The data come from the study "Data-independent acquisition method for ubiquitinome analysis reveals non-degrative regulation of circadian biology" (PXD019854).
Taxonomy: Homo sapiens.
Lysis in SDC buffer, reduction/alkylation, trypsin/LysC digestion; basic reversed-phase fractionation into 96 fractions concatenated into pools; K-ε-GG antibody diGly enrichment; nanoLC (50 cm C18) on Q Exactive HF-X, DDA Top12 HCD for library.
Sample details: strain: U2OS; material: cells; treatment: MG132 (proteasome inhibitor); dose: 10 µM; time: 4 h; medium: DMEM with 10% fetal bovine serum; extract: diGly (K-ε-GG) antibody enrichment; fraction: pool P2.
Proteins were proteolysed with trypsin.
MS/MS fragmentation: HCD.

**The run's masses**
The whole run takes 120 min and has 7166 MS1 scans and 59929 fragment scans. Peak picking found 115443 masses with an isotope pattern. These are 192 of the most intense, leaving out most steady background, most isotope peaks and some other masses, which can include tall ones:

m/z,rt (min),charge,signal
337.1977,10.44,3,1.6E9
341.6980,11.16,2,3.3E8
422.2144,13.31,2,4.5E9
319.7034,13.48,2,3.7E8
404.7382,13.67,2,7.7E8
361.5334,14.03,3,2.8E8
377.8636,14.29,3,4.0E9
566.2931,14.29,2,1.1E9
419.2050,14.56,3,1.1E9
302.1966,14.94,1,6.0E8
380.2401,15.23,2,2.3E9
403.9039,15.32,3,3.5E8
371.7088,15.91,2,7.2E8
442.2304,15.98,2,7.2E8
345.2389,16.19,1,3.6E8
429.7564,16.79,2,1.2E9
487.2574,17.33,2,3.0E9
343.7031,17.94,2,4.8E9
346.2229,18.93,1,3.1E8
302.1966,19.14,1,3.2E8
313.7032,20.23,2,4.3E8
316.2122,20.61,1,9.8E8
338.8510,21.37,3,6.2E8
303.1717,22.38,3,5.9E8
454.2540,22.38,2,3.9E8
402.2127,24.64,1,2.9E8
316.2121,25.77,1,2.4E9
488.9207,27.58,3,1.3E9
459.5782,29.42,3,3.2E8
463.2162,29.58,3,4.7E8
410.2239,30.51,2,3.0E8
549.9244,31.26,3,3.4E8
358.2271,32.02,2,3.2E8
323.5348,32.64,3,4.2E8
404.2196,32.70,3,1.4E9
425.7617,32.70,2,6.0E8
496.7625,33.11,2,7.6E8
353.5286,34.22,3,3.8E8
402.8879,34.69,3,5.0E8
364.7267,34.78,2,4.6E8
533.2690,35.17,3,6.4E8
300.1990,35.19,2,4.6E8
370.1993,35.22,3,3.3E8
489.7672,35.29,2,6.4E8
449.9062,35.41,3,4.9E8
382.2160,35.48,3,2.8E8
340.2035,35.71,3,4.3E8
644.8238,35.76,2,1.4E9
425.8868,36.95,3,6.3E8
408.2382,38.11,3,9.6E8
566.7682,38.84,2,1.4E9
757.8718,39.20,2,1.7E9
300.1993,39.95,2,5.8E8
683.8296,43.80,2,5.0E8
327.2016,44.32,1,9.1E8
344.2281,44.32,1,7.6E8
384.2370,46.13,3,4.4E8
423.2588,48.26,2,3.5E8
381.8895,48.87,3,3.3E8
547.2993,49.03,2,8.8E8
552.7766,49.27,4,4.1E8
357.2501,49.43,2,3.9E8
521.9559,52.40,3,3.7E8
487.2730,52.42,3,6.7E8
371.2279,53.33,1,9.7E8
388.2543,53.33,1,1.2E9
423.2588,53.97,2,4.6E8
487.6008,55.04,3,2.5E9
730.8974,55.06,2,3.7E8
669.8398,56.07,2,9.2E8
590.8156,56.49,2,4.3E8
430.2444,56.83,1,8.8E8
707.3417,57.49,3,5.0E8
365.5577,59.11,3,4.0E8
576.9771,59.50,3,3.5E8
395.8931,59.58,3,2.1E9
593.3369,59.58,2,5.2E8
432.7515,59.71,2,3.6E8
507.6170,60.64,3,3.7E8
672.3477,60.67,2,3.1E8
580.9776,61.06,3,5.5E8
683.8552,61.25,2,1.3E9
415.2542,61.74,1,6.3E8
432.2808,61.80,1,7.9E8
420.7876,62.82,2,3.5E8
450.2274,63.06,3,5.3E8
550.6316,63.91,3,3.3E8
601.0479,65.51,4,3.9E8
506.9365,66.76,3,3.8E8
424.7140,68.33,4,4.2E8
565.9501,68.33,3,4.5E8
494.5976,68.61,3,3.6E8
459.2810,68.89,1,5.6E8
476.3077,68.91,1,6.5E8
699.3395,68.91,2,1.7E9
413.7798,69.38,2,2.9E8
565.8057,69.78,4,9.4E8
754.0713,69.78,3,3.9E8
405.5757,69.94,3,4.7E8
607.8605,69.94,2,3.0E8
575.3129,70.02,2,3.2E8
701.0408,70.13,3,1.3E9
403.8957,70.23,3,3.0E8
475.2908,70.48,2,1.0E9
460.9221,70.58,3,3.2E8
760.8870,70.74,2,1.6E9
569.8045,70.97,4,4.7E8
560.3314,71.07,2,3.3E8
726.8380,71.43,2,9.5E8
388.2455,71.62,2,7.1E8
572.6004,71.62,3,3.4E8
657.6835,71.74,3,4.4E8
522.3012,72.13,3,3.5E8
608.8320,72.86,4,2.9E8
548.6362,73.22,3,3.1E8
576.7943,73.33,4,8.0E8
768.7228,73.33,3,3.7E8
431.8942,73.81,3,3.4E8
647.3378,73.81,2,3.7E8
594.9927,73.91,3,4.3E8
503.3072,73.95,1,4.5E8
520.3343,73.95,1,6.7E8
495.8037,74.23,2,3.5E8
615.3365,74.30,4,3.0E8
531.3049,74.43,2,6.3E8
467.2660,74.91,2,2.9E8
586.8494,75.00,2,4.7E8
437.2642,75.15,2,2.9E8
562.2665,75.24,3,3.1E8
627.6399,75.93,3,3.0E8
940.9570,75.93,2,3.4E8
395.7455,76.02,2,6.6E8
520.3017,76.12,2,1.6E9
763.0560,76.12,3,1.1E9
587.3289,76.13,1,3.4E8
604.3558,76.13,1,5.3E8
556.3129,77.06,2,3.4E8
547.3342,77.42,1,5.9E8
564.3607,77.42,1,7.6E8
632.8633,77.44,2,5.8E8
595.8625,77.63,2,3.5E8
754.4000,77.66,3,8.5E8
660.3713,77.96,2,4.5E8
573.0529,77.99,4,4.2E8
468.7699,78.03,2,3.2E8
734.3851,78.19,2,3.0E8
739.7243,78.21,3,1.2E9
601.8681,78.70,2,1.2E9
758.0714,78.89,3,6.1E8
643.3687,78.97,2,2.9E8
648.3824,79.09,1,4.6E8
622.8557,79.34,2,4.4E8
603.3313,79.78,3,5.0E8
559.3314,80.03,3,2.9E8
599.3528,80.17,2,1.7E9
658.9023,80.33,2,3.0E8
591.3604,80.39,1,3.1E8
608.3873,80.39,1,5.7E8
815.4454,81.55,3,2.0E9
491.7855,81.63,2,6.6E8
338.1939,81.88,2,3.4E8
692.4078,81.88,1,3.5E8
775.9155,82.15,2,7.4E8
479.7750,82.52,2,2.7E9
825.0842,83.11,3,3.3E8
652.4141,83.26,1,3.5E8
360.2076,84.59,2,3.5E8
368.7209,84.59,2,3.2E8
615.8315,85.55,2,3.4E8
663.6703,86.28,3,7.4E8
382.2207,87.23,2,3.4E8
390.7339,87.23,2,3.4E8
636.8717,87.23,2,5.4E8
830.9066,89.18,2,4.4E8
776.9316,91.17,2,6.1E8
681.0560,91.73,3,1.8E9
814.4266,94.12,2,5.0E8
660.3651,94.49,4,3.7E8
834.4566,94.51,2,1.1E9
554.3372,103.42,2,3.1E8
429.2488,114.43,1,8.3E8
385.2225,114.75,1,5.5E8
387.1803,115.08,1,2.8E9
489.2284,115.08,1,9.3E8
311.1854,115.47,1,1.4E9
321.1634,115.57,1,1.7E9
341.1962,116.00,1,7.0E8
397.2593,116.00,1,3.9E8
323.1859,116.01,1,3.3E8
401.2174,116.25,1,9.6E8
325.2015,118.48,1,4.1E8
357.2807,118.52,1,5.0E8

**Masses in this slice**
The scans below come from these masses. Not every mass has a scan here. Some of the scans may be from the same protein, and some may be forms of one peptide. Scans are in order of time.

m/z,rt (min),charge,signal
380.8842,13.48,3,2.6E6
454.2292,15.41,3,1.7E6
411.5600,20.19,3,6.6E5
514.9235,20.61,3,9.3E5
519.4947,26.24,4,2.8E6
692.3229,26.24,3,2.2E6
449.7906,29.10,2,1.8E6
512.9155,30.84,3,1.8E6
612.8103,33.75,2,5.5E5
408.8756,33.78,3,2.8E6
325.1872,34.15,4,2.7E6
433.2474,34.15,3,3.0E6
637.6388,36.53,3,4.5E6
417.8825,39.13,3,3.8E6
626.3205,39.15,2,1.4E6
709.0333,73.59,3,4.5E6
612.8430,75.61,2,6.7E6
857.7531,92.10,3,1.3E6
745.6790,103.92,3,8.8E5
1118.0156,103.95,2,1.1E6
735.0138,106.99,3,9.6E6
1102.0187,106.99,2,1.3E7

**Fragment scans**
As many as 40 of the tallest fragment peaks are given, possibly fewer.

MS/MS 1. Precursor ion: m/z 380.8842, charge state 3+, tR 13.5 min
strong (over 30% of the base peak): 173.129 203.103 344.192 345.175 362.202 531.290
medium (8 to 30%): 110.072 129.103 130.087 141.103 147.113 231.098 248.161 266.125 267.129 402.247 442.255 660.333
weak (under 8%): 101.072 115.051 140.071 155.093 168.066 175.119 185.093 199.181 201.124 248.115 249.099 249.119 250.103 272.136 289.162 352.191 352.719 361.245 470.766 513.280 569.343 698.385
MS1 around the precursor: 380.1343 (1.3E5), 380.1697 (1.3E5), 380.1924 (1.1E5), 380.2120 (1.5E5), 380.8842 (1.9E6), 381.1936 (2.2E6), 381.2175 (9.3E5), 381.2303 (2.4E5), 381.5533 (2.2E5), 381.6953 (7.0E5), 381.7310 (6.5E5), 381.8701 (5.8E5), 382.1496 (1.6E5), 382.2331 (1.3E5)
Fragment ions: 147.113 y1, 248.161 y2, 361.245 y3, 569.343 y5, 698.385 y6, 470.766 y7++, 201.124 b2, 129.103 y1-H2O, 130.087 y1-NH3, 173.129 a2, 110.072 H immonium
Best hit: TVK[+114.0429]EAHLTK (0.95)

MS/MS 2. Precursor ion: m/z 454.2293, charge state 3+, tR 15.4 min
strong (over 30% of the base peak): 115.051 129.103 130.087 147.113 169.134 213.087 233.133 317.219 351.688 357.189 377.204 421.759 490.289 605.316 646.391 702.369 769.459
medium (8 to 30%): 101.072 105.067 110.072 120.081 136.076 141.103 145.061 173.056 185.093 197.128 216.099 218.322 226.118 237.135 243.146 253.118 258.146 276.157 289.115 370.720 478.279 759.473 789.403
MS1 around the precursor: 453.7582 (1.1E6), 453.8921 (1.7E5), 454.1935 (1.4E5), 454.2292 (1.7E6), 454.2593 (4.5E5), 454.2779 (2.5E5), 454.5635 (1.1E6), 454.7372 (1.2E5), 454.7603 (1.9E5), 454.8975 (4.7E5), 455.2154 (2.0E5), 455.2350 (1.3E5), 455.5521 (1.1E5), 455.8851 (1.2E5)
Fragment ions: 147.113 y1, 276.157 y2, 377.204 y3, 490.289 y4, 605.316 y5, 702.369 y6, 351.688 y6++, 789.403 y7, 357.189 b2, 129.103 y1-H2O, 130.087 y1-NH3, 258.146 y2-H2O, 237.135 y4-NH3++, 101.072 Q immonium
Best hit: NK[+114.0429]SQSPDLTEK (0.99)

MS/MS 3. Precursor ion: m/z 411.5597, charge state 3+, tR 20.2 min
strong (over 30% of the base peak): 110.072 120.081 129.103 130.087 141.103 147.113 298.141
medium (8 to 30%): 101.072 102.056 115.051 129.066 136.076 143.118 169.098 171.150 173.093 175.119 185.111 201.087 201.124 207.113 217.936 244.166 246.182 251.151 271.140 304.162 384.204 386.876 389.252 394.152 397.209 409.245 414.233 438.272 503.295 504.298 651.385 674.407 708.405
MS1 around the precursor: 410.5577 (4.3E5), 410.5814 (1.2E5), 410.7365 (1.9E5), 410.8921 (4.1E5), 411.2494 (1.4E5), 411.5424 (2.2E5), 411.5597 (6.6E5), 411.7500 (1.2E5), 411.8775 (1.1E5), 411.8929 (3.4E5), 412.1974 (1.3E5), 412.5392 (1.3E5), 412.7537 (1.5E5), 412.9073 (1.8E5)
Fragment ions: 147.113 y1, 246.182 y2, 409.245 y3, 651.385 y4, 708.405 y5, 169.098 b2, 298.141 b3, 397.209 b4, 129.103 y1-H2O, 130.087 y1-NH3, 141.103 a2, 101.072 Q immonium, 102.056 E immonium, 136.076 Y immonium
Best hit: PAEVQGK[+114.0429]YVK (0.99)

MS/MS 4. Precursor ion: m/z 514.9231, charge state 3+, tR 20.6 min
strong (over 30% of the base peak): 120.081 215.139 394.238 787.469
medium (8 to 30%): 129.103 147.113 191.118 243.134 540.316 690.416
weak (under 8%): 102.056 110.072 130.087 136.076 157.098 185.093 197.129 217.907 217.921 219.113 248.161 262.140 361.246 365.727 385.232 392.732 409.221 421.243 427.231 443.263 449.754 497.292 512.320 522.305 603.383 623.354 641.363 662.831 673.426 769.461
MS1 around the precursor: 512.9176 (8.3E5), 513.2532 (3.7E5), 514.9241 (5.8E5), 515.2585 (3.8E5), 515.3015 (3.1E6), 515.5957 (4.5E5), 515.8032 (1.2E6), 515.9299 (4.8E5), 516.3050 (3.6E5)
Fragment ions: 147.113 y1, 262.140 y2, 662.831 y10++, 219.113 b2, 129.103 y1-H2O, 130.087 y1-NH3, 191.118 a2, 102.056 E immonium, 110.072 H immonium, 120.081 F immonium
Best hit: FAPNHTK[+114.0429]ELEDK (0.90)

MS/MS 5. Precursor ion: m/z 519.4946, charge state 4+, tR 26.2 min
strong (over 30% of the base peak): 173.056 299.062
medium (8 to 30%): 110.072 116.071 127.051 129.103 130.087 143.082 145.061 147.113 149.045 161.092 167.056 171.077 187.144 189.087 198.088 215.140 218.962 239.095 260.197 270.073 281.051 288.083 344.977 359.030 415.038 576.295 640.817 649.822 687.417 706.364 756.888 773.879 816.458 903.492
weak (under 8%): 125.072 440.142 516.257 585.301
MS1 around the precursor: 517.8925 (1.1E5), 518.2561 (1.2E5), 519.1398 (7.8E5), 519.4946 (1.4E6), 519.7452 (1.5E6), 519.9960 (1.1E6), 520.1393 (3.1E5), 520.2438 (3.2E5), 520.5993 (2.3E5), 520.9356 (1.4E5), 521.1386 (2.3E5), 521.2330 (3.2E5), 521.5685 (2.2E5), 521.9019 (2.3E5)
Fragment ions: 147.113 y1, 260.197 y2, 687.417 y5, 816.458 y6, 903.492 y7, 585.301 y9++, 649.822 y10++, 706.364 y11++, 756.888 y12++, 173.056 b2, 288.083 b3, 129.103 y1-H2O, 130.087 y1-NH3, 576.295 y9-H2O++, 640.817 y10-H2O++, 270.073 b3-H2O, 145.061 a2, 161.092 int ST-CO, 171.077 int ST-H2O, 187.144 int TL-CO, 189.087 int ST, 215.140 int TL, 110.072 H immonium
Best hit: DGDSTSTLEEHSEGK[+114.0429]QIK (0.99)

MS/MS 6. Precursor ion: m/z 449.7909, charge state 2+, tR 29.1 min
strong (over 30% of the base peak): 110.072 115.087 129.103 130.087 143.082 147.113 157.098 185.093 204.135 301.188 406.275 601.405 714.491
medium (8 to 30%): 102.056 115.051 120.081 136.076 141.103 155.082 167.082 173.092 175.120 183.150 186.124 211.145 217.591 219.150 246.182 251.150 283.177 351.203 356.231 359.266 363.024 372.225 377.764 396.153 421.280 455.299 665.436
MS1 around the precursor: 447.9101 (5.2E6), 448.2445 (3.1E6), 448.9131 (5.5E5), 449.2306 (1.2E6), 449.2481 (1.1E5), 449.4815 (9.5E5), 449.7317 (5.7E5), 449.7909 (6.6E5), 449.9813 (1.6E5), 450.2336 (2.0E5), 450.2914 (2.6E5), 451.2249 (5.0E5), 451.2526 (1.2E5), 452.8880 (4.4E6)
Fragment ions: 147.113 y1, 246.182 y2, 359.266 y3, 601.405 y4, 714.491 y5, 406.275 y6++, 185.093 b2, 129.103 y1-H2O, 130.087 y1-NH3, 167.082 b2-H2O, 157.098 a2, 455.299 int K[+114.0429]IV, 665.436 int PLK[+114.0429]IV
Best hit: SPLK[+114.0429]IVK (0.65); alternatively SPIK[+114.0429]IVK (0.35)
Mass alone cannot separate the I and L versions.

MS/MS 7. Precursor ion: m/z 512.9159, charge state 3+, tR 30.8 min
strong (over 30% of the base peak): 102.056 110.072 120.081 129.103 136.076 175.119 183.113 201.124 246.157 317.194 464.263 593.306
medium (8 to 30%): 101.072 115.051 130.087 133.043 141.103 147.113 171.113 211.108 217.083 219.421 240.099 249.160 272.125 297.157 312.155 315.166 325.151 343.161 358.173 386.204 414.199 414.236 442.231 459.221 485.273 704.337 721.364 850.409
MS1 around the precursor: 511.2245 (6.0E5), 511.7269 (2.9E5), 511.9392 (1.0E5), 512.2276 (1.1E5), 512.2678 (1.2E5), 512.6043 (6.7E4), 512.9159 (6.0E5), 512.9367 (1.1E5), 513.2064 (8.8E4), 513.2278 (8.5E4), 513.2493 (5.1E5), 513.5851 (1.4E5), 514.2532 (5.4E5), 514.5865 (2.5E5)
Fragment ions: 175.119 y1, 246.157 y2, 317.194 y3, 464.263 y4, 593.306 y5, 297.157 y5++, 721.364 y6, 850.409 y7, 211.108 b2-H2O, 312.155 b3-H2O, 102.056 a1, 201.124 a2, 217.083 int TD, 358.173 int DK[+114.0429], 459.221 int TDK[+114.0429], 101.072 Q immonium, 120.081 F immonium
Best hit: EVTDK[+114.0429]EQEFAAR (0.99)

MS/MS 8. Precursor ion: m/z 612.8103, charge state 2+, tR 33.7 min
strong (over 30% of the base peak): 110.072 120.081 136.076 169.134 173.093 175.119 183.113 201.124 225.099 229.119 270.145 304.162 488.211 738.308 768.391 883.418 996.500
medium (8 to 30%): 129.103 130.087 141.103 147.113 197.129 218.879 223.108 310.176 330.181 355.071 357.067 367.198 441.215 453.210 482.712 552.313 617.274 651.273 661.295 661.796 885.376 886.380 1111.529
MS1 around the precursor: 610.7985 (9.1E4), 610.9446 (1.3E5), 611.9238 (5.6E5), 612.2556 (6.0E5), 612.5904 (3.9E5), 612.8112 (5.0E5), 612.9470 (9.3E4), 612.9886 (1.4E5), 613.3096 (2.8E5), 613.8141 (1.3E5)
Fragment ions: 147.113 y1, 310.176 y2, 552.313 y3, 768.391 y5, 883.418 y6, 996.500 y7, 1111.529 y8, 229.119 b2, 129.103 y1-H2O, 130.087 y1-NH3, 201.124 a2, 136.076 Y immonium
Best hit: LDLDSEK[+114.0429]YK (0.99)

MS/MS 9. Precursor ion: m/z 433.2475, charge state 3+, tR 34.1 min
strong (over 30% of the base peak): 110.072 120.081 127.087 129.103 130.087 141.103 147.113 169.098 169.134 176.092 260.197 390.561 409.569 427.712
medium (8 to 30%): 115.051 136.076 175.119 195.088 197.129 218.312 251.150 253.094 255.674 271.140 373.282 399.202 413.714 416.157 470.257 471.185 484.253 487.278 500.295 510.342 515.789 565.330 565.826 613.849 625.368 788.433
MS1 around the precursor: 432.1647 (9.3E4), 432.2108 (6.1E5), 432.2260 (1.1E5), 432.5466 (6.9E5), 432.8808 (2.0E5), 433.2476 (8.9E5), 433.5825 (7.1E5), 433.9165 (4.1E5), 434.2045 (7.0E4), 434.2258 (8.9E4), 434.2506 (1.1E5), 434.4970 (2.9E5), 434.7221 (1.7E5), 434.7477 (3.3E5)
Fragment ions: 147.113 y1, 260.197 y2, 373.282 y3, 510.342 y4, 255.674 y4++, 625.368 y5, 788.433 y6, 515.789 y7++, 613.849 y9++, 409.569 y9+++, 169.098 b2, 129.103 y1-H2O, 130.087 y1-NH3, 141.103 a2, 416.157 int YDH, 110.072 H immonium, 136.076 Y immonium
Best hit: APVK[+114.0429]YDHILK (0.99)

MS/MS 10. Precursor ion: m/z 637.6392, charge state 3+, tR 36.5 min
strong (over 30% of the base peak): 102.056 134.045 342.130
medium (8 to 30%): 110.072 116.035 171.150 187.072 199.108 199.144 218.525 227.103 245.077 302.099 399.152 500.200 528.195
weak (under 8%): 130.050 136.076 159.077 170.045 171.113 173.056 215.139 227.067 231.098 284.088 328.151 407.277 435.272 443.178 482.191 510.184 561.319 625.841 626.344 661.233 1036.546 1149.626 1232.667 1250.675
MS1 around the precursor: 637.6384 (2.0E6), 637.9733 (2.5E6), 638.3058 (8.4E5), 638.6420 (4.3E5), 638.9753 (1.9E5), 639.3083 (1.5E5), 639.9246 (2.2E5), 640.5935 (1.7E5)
Fragment ions: 134.045 y1, 661.233 y6, 199.144 b2, 435.272 b4, 1036.546 b8, 1149.626 b9, 1250.675 b10, 625.841 b10++, 116.035 y1-H2O, 245.077 y2-H2O, 302.099 y3-H2O, 1232.667 b10-H2O, 171.150 a2, 407.277 a4, 159.077 int GE-CO, 171.113 int TP-CO, 173.056 int DG, 187.072 int GE, 199.108 int TP, 215.139 int IT, 227.103 int PE, 231.098 int ET, 328.151 int TPE, 342.130 int PED, 399.152 int PEDG, 443.178 int TPED, 528.195 int PEDGE, 102.056 E immonium, 110.072 H immonium, 626.344 b10++ isotope
Best hit: VVVHK[+114.0429]ETEITPEDGED (0.90)

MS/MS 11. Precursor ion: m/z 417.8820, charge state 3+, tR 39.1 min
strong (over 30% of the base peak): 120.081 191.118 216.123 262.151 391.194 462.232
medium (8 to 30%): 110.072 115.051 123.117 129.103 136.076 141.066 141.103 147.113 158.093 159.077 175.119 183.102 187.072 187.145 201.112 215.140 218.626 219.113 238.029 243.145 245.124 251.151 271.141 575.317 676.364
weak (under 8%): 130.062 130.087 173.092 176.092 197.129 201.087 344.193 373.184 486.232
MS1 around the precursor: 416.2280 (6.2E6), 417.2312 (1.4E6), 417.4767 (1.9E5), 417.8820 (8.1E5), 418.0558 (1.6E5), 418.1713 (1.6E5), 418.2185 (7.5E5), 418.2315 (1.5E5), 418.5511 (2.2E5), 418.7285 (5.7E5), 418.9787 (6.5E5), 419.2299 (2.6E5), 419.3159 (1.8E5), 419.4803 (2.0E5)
Fragment ions: 175.119 y1, 262.151 y2, 391.194 y3, 462.232 y4, 575.317 y5, 676.364 y6, 187.072 b2, 158.093 y1-NH3, 245.124 y2-NH3, 373.184 y3-H2O, 159.077 a2, 173.092 int AE-CO, 187.145 int TL-CO, 197.129 int TL-H2O, 201.087 int AE, 215.140 int TL, 344.193 int K[+114.0429]T, 120.081 F immonium
Best hit: ADFK[+114.0429]TLAESR (0.99)

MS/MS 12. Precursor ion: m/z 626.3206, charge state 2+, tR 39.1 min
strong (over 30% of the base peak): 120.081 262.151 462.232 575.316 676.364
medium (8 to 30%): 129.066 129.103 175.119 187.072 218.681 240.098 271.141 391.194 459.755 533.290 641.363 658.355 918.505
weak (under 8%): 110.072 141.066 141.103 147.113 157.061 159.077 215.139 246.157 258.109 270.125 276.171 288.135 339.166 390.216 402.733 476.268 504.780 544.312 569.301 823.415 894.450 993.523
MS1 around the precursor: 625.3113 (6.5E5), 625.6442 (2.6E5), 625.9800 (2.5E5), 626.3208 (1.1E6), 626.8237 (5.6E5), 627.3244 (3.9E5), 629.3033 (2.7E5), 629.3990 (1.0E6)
The same neutral mass as scan 11, at another charge and at about the same time. Shared peaks include scan 11's b2, y1, y2, y3, y4, y5 and y6.
Fragment ions: 175.119 y1, 262.151 y2, 391.194 y3, 462.232 y4, 575.316 y5, 676.364 y6, 918.505 y7, 459.755 y7++, 533.290 y8++, 187.072 b2, 339.166 b5++, 658.355 y6-H2O, 159.077 a2, 215.139 int TL, 390.216 int FK[+114.0429], 120.081 F immonium
Best hit: ADFK[+114.0429]TLAESR (0.99)

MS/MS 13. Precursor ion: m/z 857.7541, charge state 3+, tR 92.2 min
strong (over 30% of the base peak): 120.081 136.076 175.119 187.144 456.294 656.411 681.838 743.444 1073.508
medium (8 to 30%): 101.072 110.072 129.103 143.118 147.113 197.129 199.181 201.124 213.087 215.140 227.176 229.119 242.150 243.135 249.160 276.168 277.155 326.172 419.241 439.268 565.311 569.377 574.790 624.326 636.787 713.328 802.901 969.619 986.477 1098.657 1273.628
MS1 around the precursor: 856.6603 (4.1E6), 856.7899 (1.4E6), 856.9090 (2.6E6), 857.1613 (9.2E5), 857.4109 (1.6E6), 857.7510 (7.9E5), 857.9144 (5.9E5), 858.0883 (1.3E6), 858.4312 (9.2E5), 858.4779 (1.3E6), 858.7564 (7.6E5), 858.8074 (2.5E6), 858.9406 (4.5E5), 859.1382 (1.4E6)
Fragment ions: no assignments
Best hit: none found

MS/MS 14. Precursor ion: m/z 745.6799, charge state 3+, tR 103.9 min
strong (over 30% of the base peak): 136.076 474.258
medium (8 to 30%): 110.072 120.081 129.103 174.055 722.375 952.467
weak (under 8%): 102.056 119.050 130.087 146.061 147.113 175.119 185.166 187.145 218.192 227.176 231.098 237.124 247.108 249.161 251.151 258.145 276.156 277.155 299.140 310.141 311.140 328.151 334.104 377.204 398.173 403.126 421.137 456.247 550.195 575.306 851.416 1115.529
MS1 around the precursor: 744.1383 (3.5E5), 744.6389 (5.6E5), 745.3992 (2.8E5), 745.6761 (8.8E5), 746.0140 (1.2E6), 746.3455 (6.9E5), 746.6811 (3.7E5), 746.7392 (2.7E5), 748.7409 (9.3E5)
Fragment ions: 147.113 y1, 276.156 y2, 377.204 y3, 474.258 y4, 575.306 y5, 722.375 y6, 851.416 y7, 952.467 y8, 1115.529 y9, 334.104 b2, 421.137 b3, 129.103 y1-H2O, 130.087 y1-NH3, 258.145 y2-H2O, 456.247 y4-H2O, 403.126 b3-H2O, 550.195 b4-H2O, 227.176 int LL, 231.098 int TE, 249.161 int YL-CO, 277.155 int YL, 310.141 int PTE-H2O, 311.140 int FY, 328.151 int PTE, 398.173 int SFY, 102.056 E immonium, 120.081 F immonium, 136.076 Y immonium
Best hit: DW[+31.9898]SFYLLYYTEFTPTEK (0.90)

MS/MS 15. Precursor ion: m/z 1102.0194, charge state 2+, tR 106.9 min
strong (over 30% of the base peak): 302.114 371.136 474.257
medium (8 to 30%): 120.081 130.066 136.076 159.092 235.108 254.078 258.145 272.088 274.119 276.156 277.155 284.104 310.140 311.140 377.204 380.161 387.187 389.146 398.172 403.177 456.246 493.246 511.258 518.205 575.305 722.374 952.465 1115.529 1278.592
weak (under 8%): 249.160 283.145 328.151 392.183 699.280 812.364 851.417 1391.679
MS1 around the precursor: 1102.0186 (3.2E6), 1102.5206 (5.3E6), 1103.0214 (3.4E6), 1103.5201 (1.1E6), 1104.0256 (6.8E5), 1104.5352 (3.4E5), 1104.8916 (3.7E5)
Relative to scan 14, the neutral mass is about 31.99 Da lighter. Recurring here: scan 14's y2, y3, y4, y5, y6, y7, y8 and y9. Shifted by that mass: scan 14's b2 to 302.114, b3 to 389.146.
Fragment ions: 276.156 y2, 377.204 y3, 474.257 y4, 575.305 y5, 722.374 y6, 851.417 y7, 952.465 y8, 1115.529 y9, 1278.592 y10, 1391.679 y11, 302.114 b2, 389.146 b3, 699.280 b5, 812.364 b6, 258.145 y2-H2O, 456.246 y4-H2O, 284.104 b2-H2O, 371.136 b3-H2O, 518.205 b4-H2O, 274.119 a2, 235.108 int SF, 249.160 int YL-CO, 277.155 int YL, 283.145 int FY-CO, 310.140 int PTE-H2O, 311.140 int FY, 328.151 int PTE, 380.161 int SFY-H2O, 398.172 int SFY, 511.258 int SFYL, 120.081 F immonium, 136.076 Y immonium, 159.092 W immonium
Best hit: DWSFYLLYYTEFTPTEK (0.99)

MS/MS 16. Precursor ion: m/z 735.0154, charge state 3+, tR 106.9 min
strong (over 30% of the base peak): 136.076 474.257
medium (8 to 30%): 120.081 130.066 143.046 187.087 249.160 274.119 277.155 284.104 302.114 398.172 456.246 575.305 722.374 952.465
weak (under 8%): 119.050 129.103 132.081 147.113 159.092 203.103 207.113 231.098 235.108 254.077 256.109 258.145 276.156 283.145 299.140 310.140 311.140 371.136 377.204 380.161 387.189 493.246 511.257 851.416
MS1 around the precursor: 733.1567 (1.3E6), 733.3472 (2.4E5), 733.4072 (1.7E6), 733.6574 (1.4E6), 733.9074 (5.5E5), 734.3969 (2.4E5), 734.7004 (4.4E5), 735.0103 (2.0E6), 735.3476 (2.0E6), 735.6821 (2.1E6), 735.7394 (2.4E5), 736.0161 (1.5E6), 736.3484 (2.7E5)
The same neutral mass as scan 15, in a different charge state and at about the same time. Shared peaks include scan 15's b2, y2, y3, y4, y5, y6, y7 and y8.
Fragment ions: 147.113 y1, 276.156 y2, 377.204 y3, 474.257 y4, 575.305 y5, 722.374 y6, 851.416 y7, 952.465 y8, 302.114 b2, 129.103 y1-H2O, 258.145 y2-H2O, 456.246 y4-H2O, 284.104 b2-H2O, 371.136 b3-H2O, 274.119 a2, 203.103 int TE-CO, 207.113 int SF-CO, 231.098 int TE, 235.108 int SF, 249.160 int YL-CO, 277.155 int YL, 283.145 int FY-CO, 311.140 int FY, 380.161 int SFY-H2O, 398.172 int SFY, 511.257 int SFYL, 120.081 F immonium, 136.076 Y immonium, 159.092 W immonium
Best hit: DWSFYLLYYTEFTPTEK (0.99)

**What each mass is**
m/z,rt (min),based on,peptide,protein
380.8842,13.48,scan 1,TVK[+114.0429]EAHLTK,TBCCD1
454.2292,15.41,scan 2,NK[+114.0429]SQSPDLTEK,TBCCD1
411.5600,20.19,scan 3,PAEVQGK[+114.0429]YVK,SAV1
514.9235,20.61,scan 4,FAPNHTK[+114.0429]ELEDK,EPB41L3
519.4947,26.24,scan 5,DGDSTSTLEEHSEGK[+114.0429]QIK,HTT
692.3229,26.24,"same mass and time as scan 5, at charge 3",DGDSTSTLEEHSEGK[+114.0429]QIK,HTT
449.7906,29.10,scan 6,SPLK[+114.0429]IVK (I or L uncertain),EPB41L3 (or a close relative)
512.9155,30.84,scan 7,EVTDK[+114.0429]EQEFAAR,EPB41L3
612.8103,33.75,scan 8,LDLDSEK[+114.0429]YK,SAMD9
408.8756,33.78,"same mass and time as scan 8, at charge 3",LDLDSEK[+114.0429]YK,SAMD9
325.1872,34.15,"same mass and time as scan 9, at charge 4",APVK[+114.0429]YDHILK,SAV1
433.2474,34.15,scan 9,APVK[+114.0429]YDHILK,SAV1
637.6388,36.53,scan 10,VVVHK[+114.0429]ETEITPEDGED,EPB41L3
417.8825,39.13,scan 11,ADFK[+114.0429]TLAESR,SAMD9
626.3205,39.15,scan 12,ADFK[+114.0429]TLAESR,SAMD9
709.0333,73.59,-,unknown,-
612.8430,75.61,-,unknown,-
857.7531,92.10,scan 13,unknown,-
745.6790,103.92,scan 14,DW[+31.9898]SFYLLYYTEFTPTEK,B2M
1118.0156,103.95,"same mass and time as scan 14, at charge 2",DW[+31.9898]SFYLLYYTEFTPTEK,B2M
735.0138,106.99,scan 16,DWSFYLLYYTEFTPTEK,B2M
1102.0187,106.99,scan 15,DWSFYLLYYTEFTPTEK,B2M

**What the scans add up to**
- Scans 1 and 2: 2 peptides of TBCC domain-containing protein 1 (TBCCD1, Q9NVR7). These scans cover residues 148-158 and 507-515 of its 557 residues.
- Scans 3 and 9: 2 peptides of Protein salvador homolog 1 (SAV1, Q9H4B6). These scans cover residues 14-23 and 314-323 of its 383 residues.
- Scans 4, 6, 7 and 10: 4 peptides of Band 4.1-like protein 3 (EPB41L3, Q9Y2J2). These scans cover residues 61-72, 99-105, 255-266 and 1072-1087 of its 1087 residues. 1 of the peptides could also come from a close relative.
- Scans 8, 11 and 12: 2 peptides of Sterile alpha motif domain-containing protein 9 (SAMD9, Q5K651). These scans cover residues 364-373 and 498-506 of its 1589 residues.